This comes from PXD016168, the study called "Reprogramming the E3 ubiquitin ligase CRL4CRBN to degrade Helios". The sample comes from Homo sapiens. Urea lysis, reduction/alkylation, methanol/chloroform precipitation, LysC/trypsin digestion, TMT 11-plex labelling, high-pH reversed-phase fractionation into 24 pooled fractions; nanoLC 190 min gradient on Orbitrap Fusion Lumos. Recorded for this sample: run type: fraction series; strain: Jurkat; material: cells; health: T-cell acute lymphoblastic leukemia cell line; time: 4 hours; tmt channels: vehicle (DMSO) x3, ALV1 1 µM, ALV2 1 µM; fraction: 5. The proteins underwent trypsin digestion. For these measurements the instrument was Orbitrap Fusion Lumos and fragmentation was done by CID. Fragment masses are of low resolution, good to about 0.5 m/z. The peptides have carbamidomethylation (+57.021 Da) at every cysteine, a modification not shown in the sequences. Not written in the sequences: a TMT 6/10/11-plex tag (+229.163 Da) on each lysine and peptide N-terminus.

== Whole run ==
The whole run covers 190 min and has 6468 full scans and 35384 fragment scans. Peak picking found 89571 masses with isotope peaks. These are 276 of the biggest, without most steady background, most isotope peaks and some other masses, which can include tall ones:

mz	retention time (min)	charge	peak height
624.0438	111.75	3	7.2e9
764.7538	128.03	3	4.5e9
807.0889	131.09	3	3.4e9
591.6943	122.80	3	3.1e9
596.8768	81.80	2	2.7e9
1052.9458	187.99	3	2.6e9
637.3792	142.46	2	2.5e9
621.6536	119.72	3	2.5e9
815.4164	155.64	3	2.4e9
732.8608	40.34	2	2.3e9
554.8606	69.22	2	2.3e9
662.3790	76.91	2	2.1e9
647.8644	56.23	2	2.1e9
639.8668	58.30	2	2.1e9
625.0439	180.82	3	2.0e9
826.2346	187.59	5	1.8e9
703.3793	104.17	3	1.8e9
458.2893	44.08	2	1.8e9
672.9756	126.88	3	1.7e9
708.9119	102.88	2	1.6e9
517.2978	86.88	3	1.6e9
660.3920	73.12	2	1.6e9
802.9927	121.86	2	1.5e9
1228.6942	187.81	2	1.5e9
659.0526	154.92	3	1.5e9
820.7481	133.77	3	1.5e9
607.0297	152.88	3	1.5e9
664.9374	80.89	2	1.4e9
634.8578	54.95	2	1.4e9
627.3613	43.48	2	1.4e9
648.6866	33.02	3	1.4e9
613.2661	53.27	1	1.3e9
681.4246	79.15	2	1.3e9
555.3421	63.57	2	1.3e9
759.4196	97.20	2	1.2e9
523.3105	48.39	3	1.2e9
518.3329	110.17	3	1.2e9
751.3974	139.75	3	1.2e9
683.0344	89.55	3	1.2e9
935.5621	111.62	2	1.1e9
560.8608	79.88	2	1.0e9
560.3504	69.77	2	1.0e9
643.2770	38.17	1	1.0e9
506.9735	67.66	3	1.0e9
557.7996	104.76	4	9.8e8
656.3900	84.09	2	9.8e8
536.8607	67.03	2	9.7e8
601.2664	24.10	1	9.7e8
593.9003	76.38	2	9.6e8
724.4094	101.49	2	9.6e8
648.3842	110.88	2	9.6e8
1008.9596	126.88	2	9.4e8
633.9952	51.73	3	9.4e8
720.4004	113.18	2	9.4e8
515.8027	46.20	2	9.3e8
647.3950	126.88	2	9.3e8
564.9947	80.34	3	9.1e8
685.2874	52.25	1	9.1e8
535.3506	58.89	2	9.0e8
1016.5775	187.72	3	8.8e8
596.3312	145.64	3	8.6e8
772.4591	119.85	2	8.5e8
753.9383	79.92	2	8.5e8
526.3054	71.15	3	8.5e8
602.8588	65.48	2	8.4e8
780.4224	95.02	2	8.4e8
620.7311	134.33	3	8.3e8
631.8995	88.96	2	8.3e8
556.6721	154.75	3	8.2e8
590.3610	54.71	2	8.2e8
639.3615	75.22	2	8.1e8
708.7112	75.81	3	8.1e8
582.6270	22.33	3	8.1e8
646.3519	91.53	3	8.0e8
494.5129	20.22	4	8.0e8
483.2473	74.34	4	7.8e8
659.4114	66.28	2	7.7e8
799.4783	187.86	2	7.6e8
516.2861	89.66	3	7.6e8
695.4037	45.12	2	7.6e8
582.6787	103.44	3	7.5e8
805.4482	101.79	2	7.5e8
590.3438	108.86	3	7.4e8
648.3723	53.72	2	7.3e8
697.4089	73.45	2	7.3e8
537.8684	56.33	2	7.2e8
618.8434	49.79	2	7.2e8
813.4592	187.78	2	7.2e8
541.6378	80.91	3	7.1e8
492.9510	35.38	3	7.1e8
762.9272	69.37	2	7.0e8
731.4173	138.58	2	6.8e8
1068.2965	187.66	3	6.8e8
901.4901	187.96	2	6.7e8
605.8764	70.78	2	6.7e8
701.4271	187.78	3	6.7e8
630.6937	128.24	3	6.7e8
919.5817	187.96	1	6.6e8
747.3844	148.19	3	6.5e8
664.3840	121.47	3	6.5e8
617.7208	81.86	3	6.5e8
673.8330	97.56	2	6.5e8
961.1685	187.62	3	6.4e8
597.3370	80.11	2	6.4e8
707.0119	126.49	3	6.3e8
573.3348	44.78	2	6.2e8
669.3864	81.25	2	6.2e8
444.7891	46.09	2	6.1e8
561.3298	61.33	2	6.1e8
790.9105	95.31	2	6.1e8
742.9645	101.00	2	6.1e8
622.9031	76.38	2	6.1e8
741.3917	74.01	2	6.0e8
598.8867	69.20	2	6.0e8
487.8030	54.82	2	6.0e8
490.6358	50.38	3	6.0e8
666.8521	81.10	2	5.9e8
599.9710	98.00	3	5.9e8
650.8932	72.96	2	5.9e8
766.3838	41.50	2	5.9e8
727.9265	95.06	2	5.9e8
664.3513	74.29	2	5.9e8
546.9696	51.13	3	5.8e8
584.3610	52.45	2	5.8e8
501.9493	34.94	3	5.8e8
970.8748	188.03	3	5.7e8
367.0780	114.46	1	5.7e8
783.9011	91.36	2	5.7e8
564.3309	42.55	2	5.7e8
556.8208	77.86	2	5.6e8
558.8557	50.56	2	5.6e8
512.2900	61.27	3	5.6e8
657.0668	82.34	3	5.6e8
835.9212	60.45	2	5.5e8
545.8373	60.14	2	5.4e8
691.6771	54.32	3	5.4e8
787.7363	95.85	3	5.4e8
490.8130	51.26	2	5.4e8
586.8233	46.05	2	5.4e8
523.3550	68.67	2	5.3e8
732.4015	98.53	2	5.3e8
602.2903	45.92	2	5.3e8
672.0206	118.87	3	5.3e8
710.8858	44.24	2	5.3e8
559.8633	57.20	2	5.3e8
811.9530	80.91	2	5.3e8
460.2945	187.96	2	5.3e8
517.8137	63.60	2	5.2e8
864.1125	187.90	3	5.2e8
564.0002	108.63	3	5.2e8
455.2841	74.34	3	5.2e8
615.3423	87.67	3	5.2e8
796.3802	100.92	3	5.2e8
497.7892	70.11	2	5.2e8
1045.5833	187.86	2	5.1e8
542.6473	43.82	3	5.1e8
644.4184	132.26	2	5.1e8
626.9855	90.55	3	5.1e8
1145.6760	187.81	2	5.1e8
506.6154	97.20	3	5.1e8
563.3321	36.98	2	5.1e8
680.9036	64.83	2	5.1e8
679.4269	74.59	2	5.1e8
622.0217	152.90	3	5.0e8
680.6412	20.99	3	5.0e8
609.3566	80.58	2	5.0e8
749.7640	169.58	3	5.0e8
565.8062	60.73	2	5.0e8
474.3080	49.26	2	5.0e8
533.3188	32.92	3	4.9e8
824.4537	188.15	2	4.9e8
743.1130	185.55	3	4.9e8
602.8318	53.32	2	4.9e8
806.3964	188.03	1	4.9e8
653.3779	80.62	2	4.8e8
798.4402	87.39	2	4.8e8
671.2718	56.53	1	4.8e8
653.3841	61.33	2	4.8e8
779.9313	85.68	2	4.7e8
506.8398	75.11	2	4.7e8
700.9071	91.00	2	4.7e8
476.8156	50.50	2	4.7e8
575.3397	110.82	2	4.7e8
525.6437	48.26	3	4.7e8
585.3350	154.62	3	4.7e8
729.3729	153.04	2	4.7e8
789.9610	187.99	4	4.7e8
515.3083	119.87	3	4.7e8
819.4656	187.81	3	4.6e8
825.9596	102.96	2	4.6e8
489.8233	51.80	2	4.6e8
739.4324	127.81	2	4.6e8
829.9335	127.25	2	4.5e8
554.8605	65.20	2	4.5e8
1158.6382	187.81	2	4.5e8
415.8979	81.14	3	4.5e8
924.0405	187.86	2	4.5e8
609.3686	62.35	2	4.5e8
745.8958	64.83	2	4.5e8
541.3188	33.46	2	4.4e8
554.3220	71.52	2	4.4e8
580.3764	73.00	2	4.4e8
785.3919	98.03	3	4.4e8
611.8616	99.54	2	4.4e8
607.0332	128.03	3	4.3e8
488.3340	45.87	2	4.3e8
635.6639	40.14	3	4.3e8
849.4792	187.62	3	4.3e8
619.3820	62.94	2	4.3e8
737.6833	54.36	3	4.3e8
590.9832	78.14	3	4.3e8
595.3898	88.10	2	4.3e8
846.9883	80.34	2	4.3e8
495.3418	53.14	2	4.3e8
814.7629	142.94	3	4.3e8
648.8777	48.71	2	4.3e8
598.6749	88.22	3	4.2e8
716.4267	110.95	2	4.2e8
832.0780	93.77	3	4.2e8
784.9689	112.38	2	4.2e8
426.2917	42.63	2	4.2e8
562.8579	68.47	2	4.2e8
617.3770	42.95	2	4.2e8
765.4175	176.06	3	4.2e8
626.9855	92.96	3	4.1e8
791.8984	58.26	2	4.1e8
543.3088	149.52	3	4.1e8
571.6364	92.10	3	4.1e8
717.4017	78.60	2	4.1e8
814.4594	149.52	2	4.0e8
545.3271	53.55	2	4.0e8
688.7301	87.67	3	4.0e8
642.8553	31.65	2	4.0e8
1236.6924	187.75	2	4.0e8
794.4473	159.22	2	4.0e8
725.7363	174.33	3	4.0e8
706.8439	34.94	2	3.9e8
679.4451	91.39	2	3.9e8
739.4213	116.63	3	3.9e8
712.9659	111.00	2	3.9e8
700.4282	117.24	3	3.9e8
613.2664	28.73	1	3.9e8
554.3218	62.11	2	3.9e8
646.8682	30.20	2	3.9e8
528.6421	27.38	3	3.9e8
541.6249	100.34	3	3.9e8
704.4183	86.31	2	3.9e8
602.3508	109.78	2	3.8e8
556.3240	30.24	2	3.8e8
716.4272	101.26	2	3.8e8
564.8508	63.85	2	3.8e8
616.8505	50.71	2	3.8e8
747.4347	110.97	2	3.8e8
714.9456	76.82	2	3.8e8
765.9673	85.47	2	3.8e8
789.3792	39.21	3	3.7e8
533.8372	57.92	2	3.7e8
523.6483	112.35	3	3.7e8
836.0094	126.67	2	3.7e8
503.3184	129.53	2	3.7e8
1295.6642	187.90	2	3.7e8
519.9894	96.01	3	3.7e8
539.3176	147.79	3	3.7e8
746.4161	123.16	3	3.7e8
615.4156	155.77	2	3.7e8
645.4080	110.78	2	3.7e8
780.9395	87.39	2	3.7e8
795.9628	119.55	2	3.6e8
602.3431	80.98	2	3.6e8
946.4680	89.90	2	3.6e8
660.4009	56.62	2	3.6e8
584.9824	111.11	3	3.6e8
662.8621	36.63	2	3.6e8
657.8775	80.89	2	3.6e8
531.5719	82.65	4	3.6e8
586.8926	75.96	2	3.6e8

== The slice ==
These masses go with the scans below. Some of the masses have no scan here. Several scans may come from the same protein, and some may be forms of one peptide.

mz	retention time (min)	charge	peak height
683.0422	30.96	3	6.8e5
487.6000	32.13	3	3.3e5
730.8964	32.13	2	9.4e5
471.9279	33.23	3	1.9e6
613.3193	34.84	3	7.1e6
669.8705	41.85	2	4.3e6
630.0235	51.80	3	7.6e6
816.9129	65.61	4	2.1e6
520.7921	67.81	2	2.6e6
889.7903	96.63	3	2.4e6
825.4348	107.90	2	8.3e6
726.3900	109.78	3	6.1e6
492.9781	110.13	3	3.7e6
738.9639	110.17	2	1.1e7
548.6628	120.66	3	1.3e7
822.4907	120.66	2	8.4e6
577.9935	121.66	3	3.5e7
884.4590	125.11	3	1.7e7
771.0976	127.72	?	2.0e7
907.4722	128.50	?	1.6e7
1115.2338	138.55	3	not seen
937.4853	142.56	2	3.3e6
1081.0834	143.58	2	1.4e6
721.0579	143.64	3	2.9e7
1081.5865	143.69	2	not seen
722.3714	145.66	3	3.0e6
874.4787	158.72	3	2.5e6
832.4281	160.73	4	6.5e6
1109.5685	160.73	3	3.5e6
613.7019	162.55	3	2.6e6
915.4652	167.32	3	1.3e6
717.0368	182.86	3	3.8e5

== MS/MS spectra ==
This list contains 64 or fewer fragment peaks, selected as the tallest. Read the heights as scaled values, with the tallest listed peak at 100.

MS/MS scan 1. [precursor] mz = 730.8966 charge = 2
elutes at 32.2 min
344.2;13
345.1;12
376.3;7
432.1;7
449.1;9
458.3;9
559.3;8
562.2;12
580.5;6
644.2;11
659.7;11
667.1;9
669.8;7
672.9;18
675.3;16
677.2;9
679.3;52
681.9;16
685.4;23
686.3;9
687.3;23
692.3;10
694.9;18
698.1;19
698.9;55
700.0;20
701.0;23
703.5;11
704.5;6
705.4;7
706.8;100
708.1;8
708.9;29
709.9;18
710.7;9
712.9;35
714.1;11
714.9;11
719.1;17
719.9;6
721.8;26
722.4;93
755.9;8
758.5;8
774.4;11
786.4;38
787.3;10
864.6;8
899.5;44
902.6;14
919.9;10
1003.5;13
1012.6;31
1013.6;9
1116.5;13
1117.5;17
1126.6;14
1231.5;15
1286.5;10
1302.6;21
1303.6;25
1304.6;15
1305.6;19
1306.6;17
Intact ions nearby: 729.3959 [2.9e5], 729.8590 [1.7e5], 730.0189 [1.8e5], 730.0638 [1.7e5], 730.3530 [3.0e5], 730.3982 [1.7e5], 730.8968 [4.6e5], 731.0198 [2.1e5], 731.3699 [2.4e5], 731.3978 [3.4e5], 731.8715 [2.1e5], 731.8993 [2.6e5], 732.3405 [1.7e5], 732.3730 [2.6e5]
Fragment assignments: b1 (344.2); y3-NH3 (432.1); y3 (449.1); b2 (458.3); b3 or y9²⁺ (559.3); y4 (562.2); y5 (675.3); b4 (687.3); p-H2O²⁺ (721.8); a5 (758.5); y6 (774.4); b5 (786.4); b5 iso1 (787.3); b6 (899.5); y7 (902.6); y8 (1003.5); b7 (1012.6); b7 iso1 (1013.6); y9 (1117.5); b8 (1126.6); b9 (1286.5)
Best candidate: NNTQVLINCR - 99%

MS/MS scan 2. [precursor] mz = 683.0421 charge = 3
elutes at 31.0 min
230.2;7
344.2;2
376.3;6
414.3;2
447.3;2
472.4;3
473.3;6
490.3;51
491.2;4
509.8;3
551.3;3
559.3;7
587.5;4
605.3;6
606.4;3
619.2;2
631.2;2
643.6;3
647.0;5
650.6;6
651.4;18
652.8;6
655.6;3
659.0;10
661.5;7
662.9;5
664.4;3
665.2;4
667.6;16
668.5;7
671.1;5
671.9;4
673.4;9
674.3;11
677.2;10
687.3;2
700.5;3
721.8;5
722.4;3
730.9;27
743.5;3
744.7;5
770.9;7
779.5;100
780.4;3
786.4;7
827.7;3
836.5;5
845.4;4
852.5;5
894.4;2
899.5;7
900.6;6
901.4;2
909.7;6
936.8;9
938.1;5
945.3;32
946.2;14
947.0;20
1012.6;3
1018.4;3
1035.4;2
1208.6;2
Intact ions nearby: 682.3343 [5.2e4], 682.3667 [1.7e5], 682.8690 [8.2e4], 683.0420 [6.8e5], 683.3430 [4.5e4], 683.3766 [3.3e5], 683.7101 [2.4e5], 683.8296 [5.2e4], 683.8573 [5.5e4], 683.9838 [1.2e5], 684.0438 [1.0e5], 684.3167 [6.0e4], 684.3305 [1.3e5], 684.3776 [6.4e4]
Relative to scan 1, this peptide measures about 586.33 Da heavier. Recurring here: that scan's b1, b4, b5, b6 and b7. Shifted by that mass: that scan's y3 to 1035.4 (y6 here).
Fragment assignments: b1 (344.2); y1 (376.3); y2-NH3 (473.3); y2 (490.3); y2 iso1 (491.2); b3 (559.3); y3 (605.3); y3 iso1 (606.4); p-H2O³⁺ (677.2); b4 (687.3); b11²⁺ (779.5); b5 (786.4); b12²⁺ (836.5); y12²⁺ (852.5); b6 (899.5); b7 (1012.6); y6 (1035.4)
Best candidate: NNTQVLINCRN(deam)NK - 99%

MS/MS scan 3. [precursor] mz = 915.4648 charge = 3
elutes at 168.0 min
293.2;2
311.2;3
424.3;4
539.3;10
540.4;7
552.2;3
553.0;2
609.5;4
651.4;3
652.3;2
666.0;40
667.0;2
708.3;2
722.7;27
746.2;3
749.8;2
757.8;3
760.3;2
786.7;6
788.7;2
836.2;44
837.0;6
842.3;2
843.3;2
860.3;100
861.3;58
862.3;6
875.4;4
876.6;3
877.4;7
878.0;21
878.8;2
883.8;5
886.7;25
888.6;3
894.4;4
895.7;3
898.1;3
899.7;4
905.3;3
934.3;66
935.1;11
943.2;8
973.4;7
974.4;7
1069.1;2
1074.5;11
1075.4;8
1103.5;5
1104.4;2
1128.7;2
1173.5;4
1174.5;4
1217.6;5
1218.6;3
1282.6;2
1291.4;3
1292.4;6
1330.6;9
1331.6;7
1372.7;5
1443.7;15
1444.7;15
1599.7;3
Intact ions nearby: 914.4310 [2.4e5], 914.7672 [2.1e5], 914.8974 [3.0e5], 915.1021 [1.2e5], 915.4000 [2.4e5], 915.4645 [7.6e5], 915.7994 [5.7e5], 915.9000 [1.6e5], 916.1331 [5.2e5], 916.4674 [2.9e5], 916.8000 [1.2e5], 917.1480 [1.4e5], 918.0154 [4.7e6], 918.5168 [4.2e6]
Fragment assignments: y11²⁺ (651.4); b11²⁺ (666.0); b12²⁺ (722.7); y6-NH3 (746.2); b13²⁺ (786.7); b14²⁺ (836.2); y7-H2O (842.3); y7-NH3 (843.3); y7 (860.3); y7 iso1 (861.3); b7 (875.4); y15²⁺ (878.0); b15²⁺ (886.7); b16-H2O²⁺ (934.3); b16²⁺ (943.2); y8 (973.4); y19-H2O²⁺ (1069.1); y9 (1074.5); y9 iso1 (1075.4); b9 (1103.5); b9 iso1 (1104.4); y10 (1173.5); b10 (1217.6); b10 iso1 (1218.6); b11 (1330.6); b11 iso1 (1331.6); b12 (1443.7); b12 iso1 (1444.7)
Best candidate: TTASGVEDLNIIQVTIPDDDNER - 99%

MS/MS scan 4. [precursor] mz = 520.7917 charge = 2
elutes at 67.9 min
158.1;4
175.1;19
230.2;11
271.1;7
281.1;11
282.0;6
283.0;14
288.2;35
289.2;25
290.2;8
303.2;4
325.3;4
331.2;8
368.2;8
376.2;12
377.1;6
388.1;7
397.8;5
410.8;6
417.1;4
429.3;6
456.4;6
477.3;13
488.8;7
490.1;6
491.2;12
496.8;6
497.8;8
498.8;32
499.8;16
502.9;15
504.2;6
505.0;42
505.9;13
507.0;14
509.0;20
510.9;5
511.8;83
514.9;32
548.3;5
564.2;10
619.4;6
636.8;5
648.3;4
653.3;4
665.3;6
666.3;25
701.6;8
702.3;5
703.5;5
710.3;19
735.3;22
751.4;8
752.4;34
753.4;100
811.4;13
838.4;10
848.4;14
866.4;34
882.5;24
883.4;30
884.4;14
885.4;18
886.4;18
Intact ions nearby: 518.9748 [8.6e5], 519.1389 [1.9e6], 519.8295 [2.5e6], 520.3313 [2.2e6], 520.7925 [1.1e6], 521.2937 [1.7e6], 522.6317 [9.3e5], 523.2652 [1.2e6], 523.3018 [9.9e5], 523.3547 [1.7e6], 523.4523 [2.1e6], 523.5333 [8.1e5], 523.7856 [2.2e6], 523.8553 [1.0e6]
Fragment assignments: y1-NH3 (158.1); y1 (175.1); y2-NH3 (271.1); y2 (288.2); a1 (303.2); b1 (331.2); b2 (388.1); a3 (491.2); p-H2O²⁺ (511.8); b4-H2O (648.3); y5 (653.3); b4 (666.3); y6 (710.3); b5-H2O (735.3); b5 (753.4); b6-H2O (848.4); b6 (866.4)
Best candidate: TGMFSIR - 95%

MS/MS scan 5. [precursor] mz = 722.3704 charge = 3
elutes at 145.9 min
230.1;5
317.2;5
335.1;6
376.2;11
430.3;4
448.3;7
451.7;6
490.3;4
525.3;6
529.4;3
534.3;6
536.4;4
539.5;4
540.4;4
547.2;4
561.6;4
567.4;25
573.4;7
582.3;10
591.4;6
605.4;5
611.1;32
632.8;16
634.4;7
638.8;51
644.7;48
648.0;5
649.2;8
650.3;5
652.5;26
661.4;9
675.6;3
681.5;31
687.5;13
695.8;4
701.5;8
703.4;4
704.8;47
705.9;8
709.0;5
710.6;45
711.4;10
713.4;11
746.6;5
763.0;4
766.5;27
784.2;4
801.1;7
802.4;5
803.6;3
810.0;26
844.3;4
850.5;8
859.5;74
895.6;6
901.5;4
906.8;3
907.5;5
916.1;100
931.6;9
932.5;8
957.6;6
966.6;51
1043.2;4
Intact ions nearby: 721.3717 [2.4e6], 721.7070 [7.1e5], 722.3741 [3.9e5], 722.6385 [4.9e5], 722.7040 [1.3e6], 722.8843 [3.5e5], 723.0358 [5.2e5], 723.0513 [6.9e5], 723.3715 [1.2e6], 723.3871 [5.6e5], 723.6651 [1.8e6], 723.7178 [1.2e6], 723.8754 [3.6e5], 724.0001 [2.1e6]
Fragment assignments: y3-H2O (317.2); y3 (335.1); y4-H2O (430.3); y4 (448.3); y5 (547.2); b7²⁺ (582.3); b8²⁺ (632.8); y6 (634.4); b9-H2O²⁺ (652.5); b9²⁺ (661.4); b11²⁺ (766.5); b12²⁺ (810.0); b13²⁺ (859.5); y9 (901.5); b14²⁺ (916.1); b15²⁺ (966.6)
Best candidate: REEEEFNTGPLSVLTQS - 99%

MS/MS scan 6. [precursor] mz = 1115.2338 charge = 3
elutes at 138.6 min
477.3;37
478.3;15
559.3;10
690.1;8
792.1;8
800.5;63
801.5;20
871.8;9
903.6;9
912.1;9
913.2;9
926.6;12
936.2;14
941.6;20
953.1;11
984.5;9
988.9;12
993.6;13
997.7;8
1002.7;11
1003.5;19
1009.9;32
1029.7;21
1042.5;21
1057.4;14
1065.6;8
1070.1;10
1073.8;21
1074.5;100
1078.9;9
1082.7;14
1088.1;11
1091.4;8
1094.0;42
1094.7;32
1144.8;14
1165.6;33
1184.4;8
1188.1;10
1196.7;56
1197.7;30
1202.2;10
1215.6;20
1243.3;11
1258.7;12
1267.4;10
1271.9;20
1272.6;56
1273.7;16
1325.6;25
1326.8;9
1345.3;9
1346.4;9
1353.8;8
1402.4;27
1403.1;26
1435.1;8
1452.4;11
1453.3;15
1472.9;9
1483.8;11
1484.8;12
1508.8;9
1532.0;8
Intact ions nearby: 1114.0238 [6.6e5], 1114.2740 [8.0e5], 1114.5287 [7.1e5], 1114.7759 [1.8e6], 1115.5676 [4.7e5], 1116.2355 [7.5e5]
Fragment assignments: y5 (800.5); y5 iso1 (801.5); b16²⁺ or y15-H2O²⁺ (936.2); b7 (941.6); b17²⁺ (1009.9); b18²⁺ (1073.8); y8-NH3 (1082.7); b9-H2O (1091.4); y9 (1196.7); y9 iso1 (1197.7); b21²⁺ (1215.6); y10 or a11 (1325.6); b11 (1353.8); b25²⁺ (1435.1); y11 (1472.9)
Best candidate: AVM(ox)SGIHPAEDTEGTEFEPEGLPEVVK at M+1 - 90%

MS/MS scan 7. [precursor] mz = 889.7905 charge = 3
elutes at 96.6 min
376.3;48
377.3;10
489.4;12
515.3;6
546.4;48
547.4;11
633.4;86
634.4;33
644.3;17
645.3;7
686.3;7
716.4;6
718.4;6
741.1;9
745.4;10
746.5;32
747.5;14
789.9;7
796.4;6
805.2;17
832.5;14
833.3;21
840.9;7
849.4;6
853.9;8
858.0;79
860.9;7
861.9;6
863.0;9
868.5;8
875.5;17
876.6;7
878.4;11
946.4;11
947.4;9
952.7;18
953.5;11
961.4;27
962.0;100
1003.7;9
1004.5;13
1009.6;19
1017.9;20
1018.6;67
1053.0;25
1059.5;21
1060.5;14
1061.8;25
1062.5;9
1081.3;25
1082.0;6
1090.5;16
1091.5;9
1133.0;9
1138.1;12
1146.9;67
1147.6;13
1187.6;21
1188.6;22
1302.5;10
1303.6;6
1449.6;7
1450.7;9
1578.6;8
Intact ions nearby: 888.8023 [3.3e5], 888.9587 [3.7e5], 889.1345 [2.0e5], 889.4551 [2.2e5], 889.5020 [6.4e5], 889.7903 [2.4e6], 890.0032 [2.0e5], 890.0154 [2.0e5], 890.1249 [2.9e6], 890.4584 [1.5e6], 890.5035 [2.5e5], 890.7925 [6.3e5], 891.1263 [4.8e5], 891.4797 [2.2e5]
Fragment assignments: y1 (376.3); y1 iso1 (377.3); y2 (489.4); b3 (515.3); y3 (546.4); y3 iso1 (547.4); y4 (633.4); y4 iso1 (634.4); b4 (644.3); b4 iso1 (645.3); b11-H2O²⁺ (716.4); y11²⁺ (741.1); b5 (745.4); y5 (746.5); y5 iso1 (747.5); y12²⁺ (805.2); b6 (832.5); b13²⁺ (833.3); y6 (875.5); y6 iso1 (876.6); b7 (946.4); b15²⁺ (961.4); y15²⁺ (962.0); y7 or y16-H2O²⁺ (1003.7); b16²⁺ (1017.9); b8 (1059.5); b8 iso1 (1060.5); b17²⁺ (1061.8); y8 (1090.5); y8 iso1 (1091.5); b19²⁺ (1146.9); b9 (1187.6); b10 (1302.5); b10 iso1 (1303.6); b11 (1449.6)
Best candidate: GDLETSNLQDM(ox)QSQEISGLK - 99%

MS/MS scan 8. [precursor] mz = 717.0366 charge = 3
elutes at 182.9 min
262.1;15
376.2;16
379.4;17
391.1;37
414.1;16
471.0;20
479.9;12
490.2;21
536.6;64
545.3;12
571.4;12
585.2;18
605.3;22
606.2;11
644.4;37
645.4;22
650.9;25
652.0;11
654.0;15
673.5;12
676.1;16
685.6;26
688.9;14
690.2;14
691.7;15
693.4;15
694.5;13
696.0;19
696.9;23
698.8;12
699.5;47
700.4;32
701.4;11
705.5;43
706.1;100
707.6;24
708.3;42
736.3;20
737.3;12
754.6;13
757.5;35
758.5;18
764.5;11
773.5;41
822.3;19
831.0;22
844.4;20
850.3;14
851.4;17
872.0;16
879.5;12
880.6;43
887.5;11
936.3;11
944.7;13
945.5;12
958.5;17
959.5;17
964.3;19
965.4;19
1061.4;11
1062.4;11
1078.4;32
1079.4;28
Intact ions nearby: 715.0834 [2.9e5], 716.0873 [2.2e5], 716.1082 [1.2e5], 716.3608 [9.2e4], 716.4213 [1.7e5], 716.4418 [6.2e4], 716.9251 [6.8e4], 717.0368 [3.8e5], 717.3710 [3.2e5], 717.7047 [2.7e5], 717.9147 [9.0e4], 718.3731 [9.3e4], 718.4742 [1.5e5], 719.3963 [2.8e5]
Fragment assignments: y2 (262.1); y3 (391.1); y4 (490.2); b8²⁺ (536.6); b3 (545.3); y5 (605.3); y5 iso1 (606.2); b4 (644.4); y12²⁺ (696.9); b11²⁺ (707.6); y6 (736.3); y6 iso1 (737.3); b5 (757.5); b5 iso1 (758.5); b6 (844.4); y7 (850.3); b15²⁺ (944.7); b7 (958.5); y8 (964.3); y9 (1078.4); y9 iso1 (1079.4)
Best candidate: LAMVLSNLNNNMDVESR - 99%

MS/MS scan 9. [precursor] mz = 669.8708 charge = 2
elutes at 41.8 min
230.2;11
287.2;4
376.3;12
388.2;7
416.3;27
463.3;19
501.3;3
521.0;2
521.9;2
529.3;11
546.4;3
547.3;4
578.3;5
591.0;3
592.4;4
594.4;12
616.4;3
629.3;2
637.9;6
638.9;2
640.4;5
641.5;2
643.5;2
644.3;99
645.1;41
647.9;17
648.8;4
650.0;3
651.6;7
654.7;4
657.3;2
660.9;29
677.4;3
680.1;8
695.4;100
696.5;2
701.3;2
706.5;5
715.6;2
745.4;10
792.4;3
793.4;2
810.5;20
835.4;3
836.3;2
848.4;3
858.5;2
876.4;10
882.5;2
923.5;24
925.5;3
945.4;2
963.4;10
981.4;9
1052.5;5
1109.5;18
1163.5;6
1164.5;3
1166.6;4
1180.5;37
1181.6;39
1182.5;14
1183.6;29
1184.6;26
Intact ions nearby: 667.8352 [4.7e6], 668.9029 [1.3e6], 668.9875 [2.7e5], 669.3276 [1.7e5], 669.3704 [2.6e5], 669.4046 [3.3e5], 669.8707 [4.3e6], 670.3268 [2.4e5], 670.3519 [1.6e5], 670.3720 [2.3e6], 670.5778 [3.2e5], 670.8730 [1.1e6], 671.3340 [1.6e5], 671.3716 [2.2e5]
Fragment assignments: b1 (287.2); y1 (376.3); a2 (388.2); b2 (416.3); y2 (463.3); a3 (501.3); b3 (529.3); y3 (594.4); a4 (616.4); b4 (644.3); p-H2O²⁺ (660.9); y4-H2O (677.4); y4 (695.4); y4 iso1 (696.5); b5 (745.4); y5-H2O (792.4); y5 (810.5); b6-H2O (858.5); b6 (876.4); y6 (923.5); b7-H2O (945.4); b7 (963.4); y7 (1052.5)
Best candidate: GELDTMSK - 99%

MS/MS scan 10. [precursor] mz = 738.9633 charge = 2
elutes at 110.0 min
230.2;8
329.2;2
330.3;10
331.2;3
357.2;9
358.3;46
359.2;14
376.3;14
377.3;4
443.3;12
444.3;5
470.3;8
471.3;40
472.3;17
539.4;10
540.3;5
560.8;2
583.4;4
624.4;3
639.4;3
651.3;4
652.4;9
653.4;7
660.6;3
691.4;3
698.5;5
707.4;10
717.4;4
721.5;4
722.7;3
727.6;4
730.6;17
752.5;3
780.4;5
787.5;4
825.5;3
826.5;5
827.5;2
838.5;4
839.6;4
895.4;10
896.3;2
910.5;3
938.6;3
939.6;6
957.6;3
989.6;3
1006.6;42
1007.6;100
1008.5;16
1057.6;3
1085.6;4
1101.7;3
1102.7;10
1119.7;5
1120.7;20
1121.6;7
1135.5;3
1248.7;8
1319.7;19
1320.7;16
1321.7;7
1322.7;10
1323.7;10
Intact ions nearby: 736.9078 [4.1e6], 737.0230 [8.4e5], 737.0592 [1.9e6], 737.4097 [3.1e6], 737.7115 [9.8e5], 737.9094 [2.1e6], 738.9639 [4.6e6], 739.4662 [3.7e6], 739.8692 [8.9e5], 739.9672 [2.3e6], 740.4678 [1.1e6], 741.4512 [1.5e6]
Fragment assignments: a1 (330.3); b1 (358.3); y1 (376.3); y1 iso1 (377.3); a2 (443.3); b2 (471.3); b2 iso1 (472.3); y2 (539.4); b4 (639.4); y3 (652.4); a5 (698.5); b6 (825.5); y5 (838.5); b7 (938.6); y7-NH3 (989.6); y7 (1006.6); y8-NH3 (1102.7); y8 (1119.7)
Best candidate: QIPASVLYK - 98%

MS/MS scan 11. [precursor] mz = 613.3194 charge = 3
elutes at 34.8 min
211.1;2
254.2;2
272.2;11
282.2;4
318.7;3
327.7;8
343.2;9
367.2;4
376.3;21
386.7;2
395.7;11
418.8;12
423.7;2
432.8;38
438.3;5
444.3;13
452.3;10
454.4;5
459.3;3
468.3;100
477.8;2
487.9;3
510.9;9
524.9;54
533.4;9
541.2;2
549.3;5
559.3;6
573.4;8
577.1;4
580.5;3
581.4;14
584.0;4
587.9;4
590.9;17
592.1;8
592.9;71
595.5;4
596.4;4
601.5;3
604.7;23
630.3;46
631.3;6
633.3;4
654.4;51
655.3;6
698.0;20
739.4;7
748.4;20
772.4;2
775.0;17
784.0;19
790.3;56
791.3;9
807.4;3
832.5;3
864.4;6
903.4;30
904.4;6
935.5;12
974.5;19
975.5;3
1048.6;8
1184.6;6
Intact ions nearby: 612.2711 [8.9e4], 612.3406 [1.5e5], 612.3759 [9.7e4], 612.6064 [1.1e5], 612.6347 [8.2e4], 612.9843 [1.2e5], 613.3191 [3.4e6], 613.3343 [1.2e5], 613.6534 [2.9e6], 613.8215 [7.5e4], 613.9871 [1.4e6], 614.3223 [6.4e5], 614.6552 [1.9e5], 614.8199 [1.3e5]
Fragment assignments: y2 (272.2); b4²⁺ (327.7); y3 (343.2); b5²⁺ (376.3); y7²⁺ (395.7); b6²⁺ (432.8); b2 (438.3); y4 (444.3); y8²⁺ (452.3); b7-H2O²⁺ (459.3); b7²⁺ (468.3); y9²⁺ (487.9); b8²⁺ (524.9); y5 (573.4); y11-H2O²⁺ (584.0); y11²⁺ (592.9); b9²⁺ (604.7); y6 (630.3); y6 iso1 (631.3); b10²⁺ (633.3); b4 (654.4); b4 iso1 (655.3); b11²⁺ (698.0); b12-H2O²⁺ (739.4); b12²⁺ (748.4); y7-H2O (772.4); b13-H2O²⁺ (775.0); b13²⁺ (784.0); y7 (790.3); y7 iso1 (791.3); b14²⁺ (832.5); b6 (864.4); y8 (903.4); y8 iso1 (904.4); b7 (935.5); y9 (974.5); y9 iso1 (975.5); b8 (1048.6); y11 (1184.6)
Best candidate: AHSEPLALCGETAPR - 99%

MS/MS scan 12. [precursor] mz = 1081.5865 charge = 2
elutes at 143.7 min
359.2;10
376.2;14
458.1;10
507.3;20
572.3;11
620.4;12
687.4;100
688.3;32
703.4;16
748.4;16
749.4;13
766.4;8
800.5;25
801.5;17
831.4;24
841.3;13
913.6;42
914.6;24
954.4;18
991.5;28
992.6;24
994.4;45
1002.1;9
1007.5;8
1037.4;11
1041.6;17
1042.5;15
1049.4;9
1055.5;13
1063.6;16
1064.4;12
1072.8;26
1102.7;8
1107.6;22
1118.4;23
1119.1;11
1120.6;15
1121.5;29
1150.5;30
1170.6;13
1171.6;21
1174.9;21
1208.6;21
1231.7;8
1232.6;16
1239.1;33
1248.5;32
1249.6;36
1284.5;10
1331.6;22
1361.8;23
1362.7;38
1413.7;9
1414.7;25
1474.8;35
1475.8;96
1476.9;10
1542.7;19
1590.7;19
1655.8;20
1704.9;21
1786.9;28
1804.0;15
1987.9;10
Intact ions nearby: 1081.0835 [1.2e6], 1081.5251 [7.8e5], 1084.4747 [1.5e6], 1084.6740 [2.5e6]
Fragment assignments: b1 (359.2); y1 (376.2); y2 (507.3); b3 (572.3); y3 (620.4); b4 (687.4); b4 iso1 (688.3); y4 (749.4); b5 (800.5); b6 (913.6); b6 iso1 (914.6); y6 (992.6); b7 (1041.6); p-H2O²⁺ (1072.8); y7 (1121.5); b8 (1170.6); y8-H2O (1231.7); y8-NH3 (1232.6); y8 (1249.6); y9 (1362.7); b10 (1413.7); y10 (1475.8); y10 iso1 (1476.9); b11 (1542.7); y11 (1590.7); b12 (1655.8); y12 (1704.9); b13 (1786.9); y13 (1804.0)
Best candidate: EVNDLLQENEQ(deam)LMK - 55% / EVNDLLQENEQLMK at M+1 - 15% / EVNDLLQ(deam)ENEQLMK - 15%
The extra dalton could be deamidation or an isotope peak.

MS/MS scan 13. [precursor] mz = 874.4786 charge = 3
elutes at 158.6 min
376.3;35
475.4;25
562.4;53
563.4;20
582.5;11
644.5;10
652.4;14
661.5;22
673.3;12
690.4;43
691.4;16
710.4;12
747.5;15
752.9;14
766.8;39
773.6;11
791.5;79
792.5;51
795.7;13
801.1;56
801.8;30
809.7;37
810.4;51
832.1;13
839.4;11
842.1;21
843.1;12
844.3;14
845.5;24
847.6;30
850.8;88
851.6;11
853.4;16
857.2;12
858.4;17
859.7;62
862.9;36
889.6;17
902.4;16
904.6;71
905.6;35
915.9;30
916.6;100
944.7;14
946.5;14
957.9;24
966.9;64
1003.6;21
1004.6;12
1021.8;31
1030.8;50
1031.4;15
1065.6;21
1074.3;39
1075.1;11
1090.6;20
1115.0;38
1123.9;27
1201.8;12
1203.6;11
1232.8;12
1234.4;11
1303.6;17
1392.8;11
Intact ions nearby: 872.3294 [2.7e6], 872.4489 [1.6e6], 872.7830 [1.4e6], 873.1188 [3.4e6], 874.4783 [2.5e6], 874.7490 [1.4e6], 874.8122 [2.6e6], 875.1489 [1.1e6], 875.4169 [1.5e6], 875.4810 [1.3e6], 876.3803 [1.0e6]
Against scan 5, this peptide measures about 456.32 Da heavier. The peaks in common include scan 5's b7²⁺, b9²⁺, b11²⁺, b12²⁺, b13²⁺, b14²⁺ and b15²⁺. Moved by the same mass: that scan's y3 to 791.5 (y5 here), y4 to 904.6 (y6 here), y5 to 1003.6 (y7 here), y6 to 1090.6 (y8 here).
Fragment assignments: y1 (376.3); y2 (475.4); y3 (562.4); y3 iso1 (563.4); b7²⁺ (582.5); b3 (644.5); b9-H2O²⁺ (652.4); b9²⁺ (661.5); y4 (690.4); y4 iso1 (691.4); b11²⁺ (766.8); y5 (791.5); y5 iso1 (792.5); b12²⁺ (809.7); b13²⁺ (859.7); b5 (902.4); y6 (904.6); y6 iso1 (905.6); b14²⁺ (915.9); b15²⁺ (966.9); y7 (1003.6); y7 iso1 (1004.6); b16²⁺ (1030.8); b6-H2O (1031.4); b17²⁺ (1074.3); y8 (1090.6); b18²⁺ (1123.9); b9-H2O (1303.6)
Best candidate: REEEEFNTGPLSVLTQSVK - 99%

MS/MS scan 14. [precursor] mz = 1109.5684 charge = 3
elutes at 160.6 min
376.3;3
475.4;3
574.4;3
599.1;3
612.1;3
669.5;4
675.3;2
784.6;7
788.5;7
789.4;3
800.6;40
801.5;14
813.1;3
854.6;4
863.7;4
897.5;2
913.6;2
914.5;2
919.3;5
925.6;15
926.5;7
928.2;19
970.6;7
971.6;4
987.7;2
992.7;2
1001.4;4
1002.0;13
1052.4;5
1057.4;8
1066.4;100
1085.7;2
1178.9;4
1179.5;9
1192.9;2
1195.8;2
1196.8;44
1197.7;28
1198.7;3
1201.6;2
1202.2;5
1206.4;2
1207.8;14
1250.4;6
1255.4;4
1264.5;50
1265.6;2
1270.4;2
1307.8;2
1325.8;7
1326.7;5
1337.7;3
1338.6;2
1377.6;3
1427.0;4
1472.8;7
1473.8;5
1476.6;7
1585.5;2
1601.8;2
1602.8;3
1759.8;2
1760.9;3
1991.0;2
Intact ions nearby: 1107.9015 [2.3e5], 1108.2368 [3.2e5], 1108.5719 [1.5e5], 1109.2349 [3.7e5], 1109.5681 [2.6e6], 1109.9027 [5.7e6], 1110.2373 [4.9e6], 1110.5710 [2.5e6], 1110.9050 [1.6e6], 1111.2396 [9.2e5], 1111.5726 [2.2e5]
Fragment assignments: y1 (376.3); y2 (475.4); y3 (574.4); y9²⁺ (599.1); b11²⁺ (669.5); b5 (675.3); b13²⁺ (784.6); b6 (788.5); b6 iso1 (789.4); y5 (800.6); y5 iso1 (801.5); b14²⁺ (813.1); b15²⁺ (863.7); y6 (913.6); b7 (925.6); b7 iso1 (926.5); b16²⁺ (928.2); y7 (970.6); y7 iso1 (971.6); b17²⁺ (1001.4); b18²⁺ (1066.4); b20²⁺ (1179.5); y9 (1196.8); y9 iso1 (1197.7); b21²⁺ (1207.8); b22²⁺ (1264.5); y10-H2O (1307.8); y10 (1325.8); b11 (1337.7); b11 iso1 (1338.6); y11 (1472.8); y11 iso1 (1473.8); y12 (1601.8); y14 (1759.8); y14 iso1 (1760.9)
Best candidate: AVMSGIHPAEDTEGTEFEPEGLPEVVK - 99%

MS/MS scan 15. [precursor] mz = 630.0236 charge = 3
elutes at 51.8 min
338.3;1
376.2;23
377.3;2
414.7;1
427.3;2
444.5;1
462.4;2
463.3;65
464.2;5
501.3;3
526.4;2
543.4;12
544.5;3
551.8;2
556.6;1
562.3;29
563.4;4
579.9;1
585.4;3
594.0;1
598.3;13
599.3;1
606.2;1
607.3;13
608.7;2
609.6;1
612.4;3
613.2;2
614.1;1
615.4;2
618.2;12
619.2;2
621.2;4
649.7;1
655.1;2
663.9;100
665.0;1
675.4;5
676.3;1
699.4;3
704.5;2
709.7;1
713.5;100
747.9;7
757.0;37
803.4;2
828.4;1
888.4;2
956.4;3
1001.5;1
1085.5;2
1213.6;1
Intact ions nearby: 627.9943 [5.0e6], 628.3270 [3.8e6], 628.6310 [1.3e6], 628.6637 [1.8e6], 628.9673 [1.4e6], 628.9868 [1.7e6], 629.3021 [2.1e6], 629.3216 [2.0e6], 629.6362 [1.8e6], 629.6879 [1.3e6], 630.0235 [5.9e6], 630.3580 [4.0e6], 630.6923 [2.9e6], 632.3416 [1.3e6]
Fragment assignments: y1 (376.2); y1 iso1 (377.3); y2 (463.3); y2 iso1 (464.2); b7²⁺ (543.4); y3 (562.3); y3 iso1 (563.4); b3 (585.4); b8-H2O²⁺ (598.3); b8²⁺ (607.3); b9²⁺ (663.9); y4 (675.4); y4 iso1 (676.3); b10²⁺ or b4 (713.5); b11-H2O²⁺ (747.9); b11²⁺ (757.0); b6 (956.4); b7 (1085.5); b8 (1213.6)
Best candidate: NQIQDQEQLVSK - 99%

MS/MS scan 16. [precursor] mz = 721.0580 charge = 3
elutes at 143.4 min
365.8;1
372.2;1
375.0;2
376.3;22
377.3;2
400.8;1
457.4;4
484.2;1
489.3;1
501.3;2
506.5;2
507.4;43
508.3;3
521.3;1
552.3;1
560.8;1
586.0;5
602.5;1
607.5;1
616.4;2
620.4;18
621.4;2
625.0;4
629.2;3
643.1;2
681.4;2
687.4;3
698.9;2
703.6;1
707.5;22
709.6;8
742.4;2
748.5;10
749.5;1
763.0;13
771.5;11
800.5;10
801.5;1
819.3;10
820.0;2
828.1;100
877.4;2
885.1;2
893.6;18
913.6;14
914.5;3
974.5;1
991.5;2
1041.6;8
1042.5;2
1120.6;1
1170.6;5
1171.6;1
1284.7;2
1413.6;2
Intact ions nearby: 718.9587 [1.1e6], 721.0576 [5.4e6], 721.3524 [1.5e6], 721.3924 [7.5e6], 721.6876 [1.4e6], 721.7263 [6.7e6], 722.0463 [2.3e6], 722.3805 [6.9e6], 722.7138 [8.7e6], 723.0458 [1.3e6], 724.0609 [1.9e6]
Fragment assignments: y1 (376.3); y1 iso1 (377.3); b6²⁺ (457.4); y2 (507.4); y2 iso1 (508.3); b8²⁺ (586.0); y3 (620.4); y3 iso1 (621.4); y8²⁺ (625.0); b4 (687.4); b10²⁺ (707.5); y4 (748.5); y4 iso1 (749.5); b11²⁺ (771.5); b5 (800.5); b5 iso1 (801.5); b12-H2O²⁺ or b12-NH3²⁺ (819.3); b12²⁺ (828.1); y5 (877.4); b13²⁺ (893.6); b6 (913.6); b6 iso1 (914.5); y6 (991.5); b7 (1041.6); b7 iso1 (1042.5); y7 (1120.6); b8 (1170.6); b8 iso1 (1171.6); b9 (1284.7); b10 (1413.6)
Best candidate: EVNDLLQENEQLMK - 99%

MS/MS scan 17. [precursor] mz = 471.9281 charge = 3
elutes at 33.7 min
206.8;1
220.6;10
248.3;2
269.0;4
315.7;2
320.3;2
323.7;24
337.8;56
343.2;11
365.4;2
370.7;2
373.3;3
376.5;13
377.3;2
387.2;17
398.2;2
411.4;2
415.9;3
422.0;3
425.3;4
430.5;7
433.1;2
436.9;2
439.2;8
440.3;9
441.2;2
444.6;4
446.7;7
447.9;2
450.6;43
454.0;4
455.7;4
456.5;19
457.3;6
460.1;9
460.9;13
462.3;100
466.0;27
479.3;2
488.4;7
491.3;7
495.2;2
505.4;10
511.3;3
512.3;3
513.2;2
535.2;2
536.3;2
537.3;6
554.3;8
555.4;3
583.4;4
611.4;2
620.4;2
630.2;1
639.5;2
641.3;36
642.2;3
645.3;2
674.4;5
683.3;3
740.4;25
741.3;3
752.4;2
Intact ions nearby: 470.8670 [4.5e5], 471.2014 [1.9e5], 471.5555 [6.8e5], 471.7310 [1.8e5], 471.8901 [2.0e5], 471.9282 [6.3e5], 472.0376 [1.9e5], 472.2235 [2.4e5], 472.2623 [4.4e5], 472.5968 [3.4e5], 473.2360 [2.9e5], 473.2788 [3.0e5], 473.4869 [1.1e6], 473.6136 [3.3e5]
Fragment assignments: b4²⁺ (337.8); b1 (343.2); b5²⁺ (387.2); b2 (440.3); b2 iso1 (441.2); p-H2O³⁺ (466.0); b3 (537.3); y4 (554.3); y4 iso1 (555.4); y5 (641.3); y5 iso1 (642.2); b4 (674.4); y6 (740.4); y6 iso1 (741.3)
Best candidate: LPPHVSDYTR - 99%

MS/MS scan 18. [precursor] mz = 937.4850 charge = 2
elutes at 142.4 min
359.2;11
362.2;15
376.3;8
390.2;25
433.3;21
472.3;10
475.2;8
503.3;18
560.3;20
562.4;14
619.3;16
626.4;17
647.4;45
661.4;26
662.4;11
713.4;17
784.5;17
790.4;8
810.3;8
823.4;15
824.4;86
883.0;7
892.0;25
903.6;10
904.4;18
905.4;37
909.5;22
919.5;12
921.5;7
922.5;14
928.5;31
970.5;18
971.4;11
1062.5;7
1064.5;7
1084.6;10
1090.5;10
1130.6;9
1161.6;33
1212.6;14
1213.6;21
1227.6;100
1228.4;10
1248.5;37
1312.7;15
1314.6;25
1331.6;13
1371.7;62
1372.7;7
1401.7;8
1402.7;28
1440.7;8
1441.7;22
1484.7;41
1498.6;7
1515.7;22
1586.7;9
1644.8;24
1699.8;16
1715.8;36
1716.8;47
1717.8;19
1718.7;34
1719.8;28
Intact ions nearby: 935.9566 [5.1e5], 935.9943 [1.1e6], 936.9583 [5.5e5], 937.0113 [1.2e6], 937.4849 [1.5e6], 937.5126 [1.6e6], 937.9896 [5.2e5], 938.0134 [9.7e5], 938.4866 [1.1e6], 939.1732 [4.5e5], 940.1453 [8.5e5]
Fragment assignments: a1 (362.2); b1 (390.2); a2 (475.2); b2 (503.3); b3 (560.3); a4 (619.3); y5 (626.4); b4 (647.4); y6 (713.4); y7 (784.5); b6 (904.4); p-H2O²⁺ (928.5); y8 (970.5); y8 iso1 (971.4); a7 (1062.5); b7 (1090.5); y9 (1130.6); b8 (1161.6); y10 (1227.6); y10 iso1 (1228.4); b9 (1248.5); y11 (1314.6); y12 (1371.7); y12 iso1 (1372.7); y13 (1484.7); b12 (1586.7); b13 (1699.8)
Best candidate: CLGSPCWASPQLLR - 99%

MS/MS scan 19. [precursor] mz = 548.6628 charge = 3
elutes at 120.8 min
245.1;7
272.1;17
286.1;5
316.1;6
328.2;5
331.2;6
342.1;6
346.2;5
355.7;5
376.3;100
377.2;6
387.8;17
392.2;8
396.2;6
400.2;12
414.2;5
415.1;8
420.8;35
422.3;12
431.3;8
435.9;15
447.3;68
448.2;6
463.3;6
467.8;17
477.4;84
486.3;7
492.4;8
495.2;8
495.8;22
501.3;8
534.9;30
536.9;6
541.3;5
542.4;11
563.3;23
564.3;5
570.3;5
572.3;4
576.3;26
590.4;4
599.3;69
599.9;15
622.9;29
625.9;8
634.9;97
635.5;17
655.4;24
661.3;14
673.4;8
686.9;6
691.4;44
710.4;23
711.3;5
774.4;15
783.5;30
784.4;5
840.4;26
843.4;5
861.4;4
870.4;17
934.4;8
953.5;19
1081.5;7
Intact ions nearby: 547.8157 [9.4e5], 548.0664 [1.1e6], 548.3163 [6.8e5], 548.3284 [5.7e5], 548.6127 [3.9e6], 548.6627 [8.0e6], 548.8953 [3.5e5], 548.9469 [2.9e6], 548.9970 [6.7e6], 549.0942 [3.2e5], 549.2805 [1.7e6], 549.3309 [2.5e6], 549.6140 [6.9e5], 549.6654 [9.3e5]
Fragment assignments: y4²⁺ (346.2); y1 (376.3); y1 iso1 (377.2); b5²⁺ (392.2); b6²⁺ (420.8); y6-H2O²⁺ (422.3); y6²⁺ (431.3); y2 (447.3); y2 iso1 (448.2); b7²⁺ (477.4); y7-H2O²⁺ (486.3); y7²⁺ (495.2); b8²⁺ (534.9); b3 (542.4); y3 (576.3); b9-H2O²⁺ (590.4); b9²⁺ (599.3); b10-H2O²⁺ (625.9); b10²⁺ (634.9); b4 (655.4); y4-H2O (673.4); y4 (691.4); b5 (783.5); b5 iso1 (784.4); b6 (840.4); y6-H2O (843.4); y6 (861.4); b7 (953.5)
Best candidate: AQLLQGLDEAK - 99%

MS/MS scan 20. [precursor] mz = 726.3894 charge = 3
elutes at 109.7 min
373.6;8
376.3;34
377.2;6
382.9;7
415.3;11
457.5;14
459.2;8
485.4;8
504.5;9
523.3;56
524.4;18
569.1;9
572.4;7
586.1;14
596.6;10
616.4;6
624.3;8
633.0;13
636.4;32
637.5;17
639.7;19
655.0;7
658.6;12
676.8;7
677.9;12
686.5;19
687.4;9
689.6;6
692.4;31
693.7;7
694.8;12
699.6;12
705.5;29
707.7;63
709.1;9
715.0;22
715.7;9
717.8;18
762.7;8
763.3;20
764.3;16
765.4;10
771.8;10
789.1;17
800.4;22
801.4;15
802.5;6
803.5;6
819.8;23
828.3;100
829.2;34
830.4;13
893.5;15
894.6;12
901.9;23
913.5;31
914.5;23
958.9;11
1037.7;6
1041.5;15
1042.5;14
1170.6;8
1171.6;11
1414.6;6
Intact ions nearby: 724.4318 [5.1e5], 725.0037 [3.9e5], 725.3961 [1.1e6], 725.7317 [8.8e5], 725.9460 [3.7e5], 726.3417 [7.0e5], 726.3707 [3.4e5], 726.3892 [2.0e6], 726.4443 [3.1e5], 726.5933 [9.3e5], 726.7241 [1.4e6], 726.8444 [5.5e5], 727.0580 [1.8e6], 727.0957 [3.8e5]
Relative to scan 16, the neutral mass is about 15.99 Da heavier. Shared peaks include scan 16's b5, b6, b7, b8, b8²⁺, b10²⁺, b12²⁺ and y1. Moved by the same mass, divided by the ion's charge: that scan's y2 to 523.3, y3 to 636.4, y5 to 893.5, y8²⁺ to 633.0.
Fragment assignments: y1 (376.3); y1 iso1 (377.2); y4²⁺ (382.9); y6²⁺ (504.5); y2 (523.3); y2 iso1 (524.4); y7²⁺ (569.1); b3 (572.4); b8²⁺ (586.1); y8²⁺ (633.0); y3 (636.4); y3 iso1 (637.5); y9²⁺ (689.6); b10²⁺ (707.7); b5 (800.4); b5 iso1 (801.4); y11²⁺ (803.5); b12²⁺ (828.3); y5 (893.5); b6 (913.5); b6 iso1 (914.5); b7 (1041.5); b8 (1170.6)
Best candidate: EVNDLLQENEQLM(ox)K - 99%

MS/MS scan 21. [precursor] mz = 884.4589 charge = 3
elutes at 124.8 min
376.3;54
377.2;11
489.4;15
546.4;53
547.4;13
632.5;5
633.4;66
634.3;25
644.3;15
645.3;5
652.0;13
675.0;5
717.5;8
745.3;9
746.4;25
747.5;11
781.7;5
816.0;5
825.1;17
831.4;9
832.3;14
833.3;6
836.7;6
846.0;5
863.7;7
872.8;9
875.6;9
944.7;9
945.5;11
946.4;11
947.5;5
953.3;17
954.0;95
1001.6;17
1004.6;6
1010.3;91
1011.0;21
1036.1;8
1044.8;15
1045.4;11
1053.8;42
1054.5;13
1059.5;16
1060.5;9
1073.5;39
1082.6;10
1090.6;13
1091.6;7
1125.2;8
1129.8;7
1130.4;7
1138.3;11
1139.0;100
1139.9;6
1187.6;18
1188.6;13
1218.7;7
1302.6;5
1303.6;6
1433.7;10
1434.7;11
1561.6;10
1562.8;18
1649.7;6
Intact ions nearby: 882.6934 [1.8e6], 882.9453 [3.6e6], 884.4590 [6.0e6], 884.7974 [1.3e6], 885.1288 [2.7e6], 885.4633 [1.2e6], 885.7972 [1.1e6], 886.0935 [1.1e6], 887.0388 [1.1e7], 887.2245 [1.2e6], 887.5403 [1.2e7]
Relative to scan 7, the neutral mass is about 15.99 Da lighter. Recurring here: scan 7's b10, y1, y2, y3, y4, y5, y6 and y8. Moved by the same mass, divided by the ion's charge: scan 7's b11 to 1433.7, b13²⁺ to 825.1, b15²⁺ to 953.3, b16²⁺ to 1010.3, b17²⁺ to 1053.8.
Fragment assignments: y1 (376.3); y1 iso1 (377.2); y2 (489.4); y3 (546.4); y3 iso1 (547.4); y4 (633.4); y4 iso1 (634.3); b4 (644.3); b4 iso1 (645.3); b10²⁺ (652.0); b11²⁺ (717.5); b5 (745.3); y5 (746.4); y5 iso1 (747.5); b13-H2O²⁺ (816.0); b13²⁺ (825.1); b6 (832.3); b6 iso1 (833.3); y6 (875.6); b7 (946.4); b7 iso1 (947.5); b15²⁺ (953.3); y15²⁺ (954.0); y16²⁺ (1004.6); b16²⁺ (1010.3); b17²⁺ (1053.8); b8 (1059.5); b8 iso1 (1060.5); b18-H2O²⁺ or y8-NH3 (1073.5); y8 (1090.6); y8 iso1 (1091.6); b19²⁺ (1139.0); b9 (1187.6); b9 iso1 (1188.6); y9 (1218.7); b10 (1302.6); b11 (1433.7); b11 iso1 (1434.7); b12 (1561.6)
Best candidate: GDLETSNLQDMQSQEISGLK - 99%

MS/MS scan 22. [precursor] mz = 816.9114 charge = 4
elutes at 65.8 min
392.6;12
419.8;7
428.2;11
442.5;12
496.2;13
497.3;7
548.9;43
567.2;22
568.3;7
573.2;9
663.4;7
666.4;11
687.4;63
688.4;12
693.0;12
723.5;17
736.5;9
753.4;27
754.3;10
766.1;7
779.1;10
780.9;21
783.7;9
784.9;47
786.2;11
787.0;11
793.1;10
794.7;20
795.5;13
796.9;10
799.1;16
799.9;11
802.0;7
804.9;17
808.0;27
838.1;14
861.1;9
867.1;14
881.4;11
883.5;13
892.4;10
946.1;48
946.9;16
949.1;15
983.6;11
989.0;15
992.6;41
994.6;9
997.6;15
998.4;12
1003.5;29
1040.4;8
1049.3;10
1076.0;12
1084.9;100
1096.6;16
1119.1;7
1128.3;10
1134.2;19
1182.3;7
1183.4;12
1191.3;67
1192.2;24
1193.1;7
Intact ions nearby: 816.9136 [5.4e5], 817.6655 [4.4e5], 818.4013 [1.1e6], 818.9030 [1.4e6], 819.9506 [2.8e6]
Fragment assignments: y4 (496.2); y10²⁺ or b8²⁺ (548.9); y5 (567.2); y5 iso1 (568.3); b3 (573.2); y6 (666.4); b4 (687.4); b4 iso1 (688.4); y7 (753.4); y7 iso1 (754.3); y8 (881.4); b6 (883.5); y18²⁺ (946.1); b15²⁺ (949.1); b16-H2O²⁺ (983.6); b16²⁺ (992.6); b7 (997.6); b17²⁺ (1049.3); y20²⁺ or b18²⁺ (1084.9); y10 or b8 (1096.6); b19-H2O²⁺ (1119.1); b19²⁺ (1128.3); y21²⁺ (1134.2); y22²⁺ (1191.3)
Best candidate: TLENPVNVYNPSHSDSLASQQSVASHPR at M+1 - 80% / TLENPVNVYN(deam)PSHSDSLASQQSVASHPR - 5%
The extra dalton could be deamidation or an isotope peak.

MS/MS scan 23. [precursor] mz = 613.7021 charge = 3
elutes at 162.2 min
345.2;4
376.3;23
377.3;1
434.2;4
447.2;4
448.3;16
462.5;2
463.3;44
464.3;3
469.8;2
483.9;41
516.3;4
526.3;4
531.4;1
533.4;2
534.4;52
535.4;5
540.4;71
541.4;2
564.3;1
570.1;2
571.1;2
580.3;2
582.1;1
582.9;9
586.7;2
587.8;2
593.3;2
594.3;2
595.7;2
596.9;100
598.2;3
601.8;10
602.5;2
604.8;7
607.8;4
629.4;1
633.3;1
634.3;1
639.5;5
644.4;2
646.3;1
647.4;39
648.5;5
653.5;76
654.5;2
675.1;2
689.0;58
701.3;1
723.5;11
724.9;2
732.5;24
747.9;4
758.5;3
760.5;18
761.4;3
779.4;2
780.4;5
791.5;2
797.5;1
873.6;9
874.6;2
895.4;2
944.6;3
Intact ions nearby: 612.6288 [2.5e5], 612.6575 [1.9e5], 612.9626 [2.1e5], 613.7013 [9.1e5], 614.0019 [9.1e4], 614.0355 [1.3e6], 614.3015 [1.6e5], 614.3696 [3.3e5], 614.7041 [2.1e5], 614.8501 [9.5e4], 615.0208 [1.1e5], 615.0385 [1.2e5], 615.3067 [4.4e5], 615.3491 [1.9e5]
Fragment assignments: b1 (345.2); y1 (376.3); y1 iso1 (377.3); b6²⁺ (448.3); y2 (463.3); y2 iso1 (464.3); b7²⁺ (483.9); y3-H2O (516.3); y3 (534.4); y3 iso1 (535.4); b8²⁺ (540.4); b9-H2O²⁺ (587.8); b9²⁺ (596.9); b10-H2O²⁺ (644.4); y4 (647.4); y4 iso1 (648.5); b10²⁺ (653.5); b11²⁺ (689.0); b12-H2O²⁺ (723.5); b12²⁺ (732.5); y12²⁺ (747.9); b5 (758.5); y5 (760.5); y5 iso1 (761.4); y6 (873.6); y6 iso1 (874.6); y7 (944.6)
Best candidate: N(deam)GLWGHALLLASK - 99%

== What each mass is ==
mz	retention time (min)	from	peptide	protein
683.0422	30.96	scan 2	NNTQVLINCRN(deam)NK	SNRPD2
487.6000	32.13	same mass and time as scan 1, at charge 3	NNTQVLINCR	SNRPD2
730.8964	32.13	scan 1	NNTQVLINCR	SNRPD2
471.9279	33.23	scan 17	LPPHVSDYTR	MAP3K2
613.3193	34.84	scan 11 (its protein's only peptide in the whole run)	AHSEPLALCGETAPR	DCAF15 (rests on one peptide)
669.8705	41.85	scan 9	GELDTMSK	CENPF
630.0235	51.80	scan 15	NQIQDQEQLVSK	CENPF
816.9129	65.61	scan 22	TLENPVNVYNPSHSDSLASQQSVASHPR at M+1 (uncertain)	SEC16A
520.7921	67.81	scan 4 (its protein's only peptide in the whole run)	TGMFSIR	HACD1 (rests on one peptide)
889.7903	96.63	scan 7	GDLETSNLQDM(ox)QSQEISGLK	CENPF
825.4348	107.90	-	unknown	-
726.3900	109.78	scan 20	EVNDLLQENEQLM(ox)K	CENPF
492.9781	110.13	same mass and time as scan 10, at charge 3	QIPASVLYK	TRMT5
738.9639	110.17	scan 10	QIPASVLYK	TRMT5
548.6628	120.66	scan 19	AQLLQGLDEAK	CENPF
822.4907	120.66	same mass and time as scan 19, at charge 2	AQLLQGLDEAK	CENPF
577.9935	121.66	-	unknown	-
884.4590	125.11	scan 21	GDLETSNLQDMQSQEISGLK	CENPF
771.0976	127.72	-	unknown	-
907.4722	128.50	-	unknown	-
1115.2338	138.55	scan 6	AVM(ox)SGIHPAEDTEGTEFEPEGLPEVVK at M+1	CENPF
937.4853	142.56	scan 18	CLGSPCWASPQLLR	LAS1L
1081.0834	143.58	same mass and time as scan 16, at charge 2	EVNDLLQENEQLMK	CENPF
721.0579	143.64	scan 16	EVNDLLQENEQLMK	CENPF
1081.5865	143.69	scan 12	EVNDLLQENEQ(deam)LMK (uncertain)	CENPF
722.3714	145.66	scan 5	REEEEFNTGPLSVLTQS	SNRPD2
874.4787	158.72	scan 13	REEEEFNTGPLSVLTQSVK	SNRPD2
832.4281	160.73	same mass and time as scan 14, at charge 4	AVMSGIHPAEDTEGTEFEPEGLPEVVK	CENPF
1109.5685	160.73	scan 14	AVMSGIHPAEDTEGTEFEPEGLPEVVK	CENPF
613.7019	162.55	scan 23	N(deam)GLWGHALLLASK	SEC16A
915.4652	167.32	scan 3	TTASGVEDLNIIQVTIPDDDNER	GTF2I
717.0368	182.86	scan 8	LAMVLSNLNNNMDVESR	SEC16A

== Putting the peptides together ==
- Scans 1, 2, 5 and 13: 4 peptides of Small nuclear ribonucleoprotein Sm D2 (SNRPD2, P62316). These scans cover residues 19-50 of its 118 residues.
- Scans 6, 7, 9, 12, 14, 15, 16, 19, 20 and 21: 6 peptides of Centromere protein F (CENPF, P49454). These scans cover residues 1145-1158, 1243-1262, 1965-1972, 2483-2493, 2529-2540 and 2960-2986 of its 3114 residues.
- Scans 8, 22 and 23: 3 peptides of Protein transport protein Sec16A (SEC16A, O15027). These scans cover residues 1001-1028, 1640-1652 and 1705-1721 of its 2357 residues.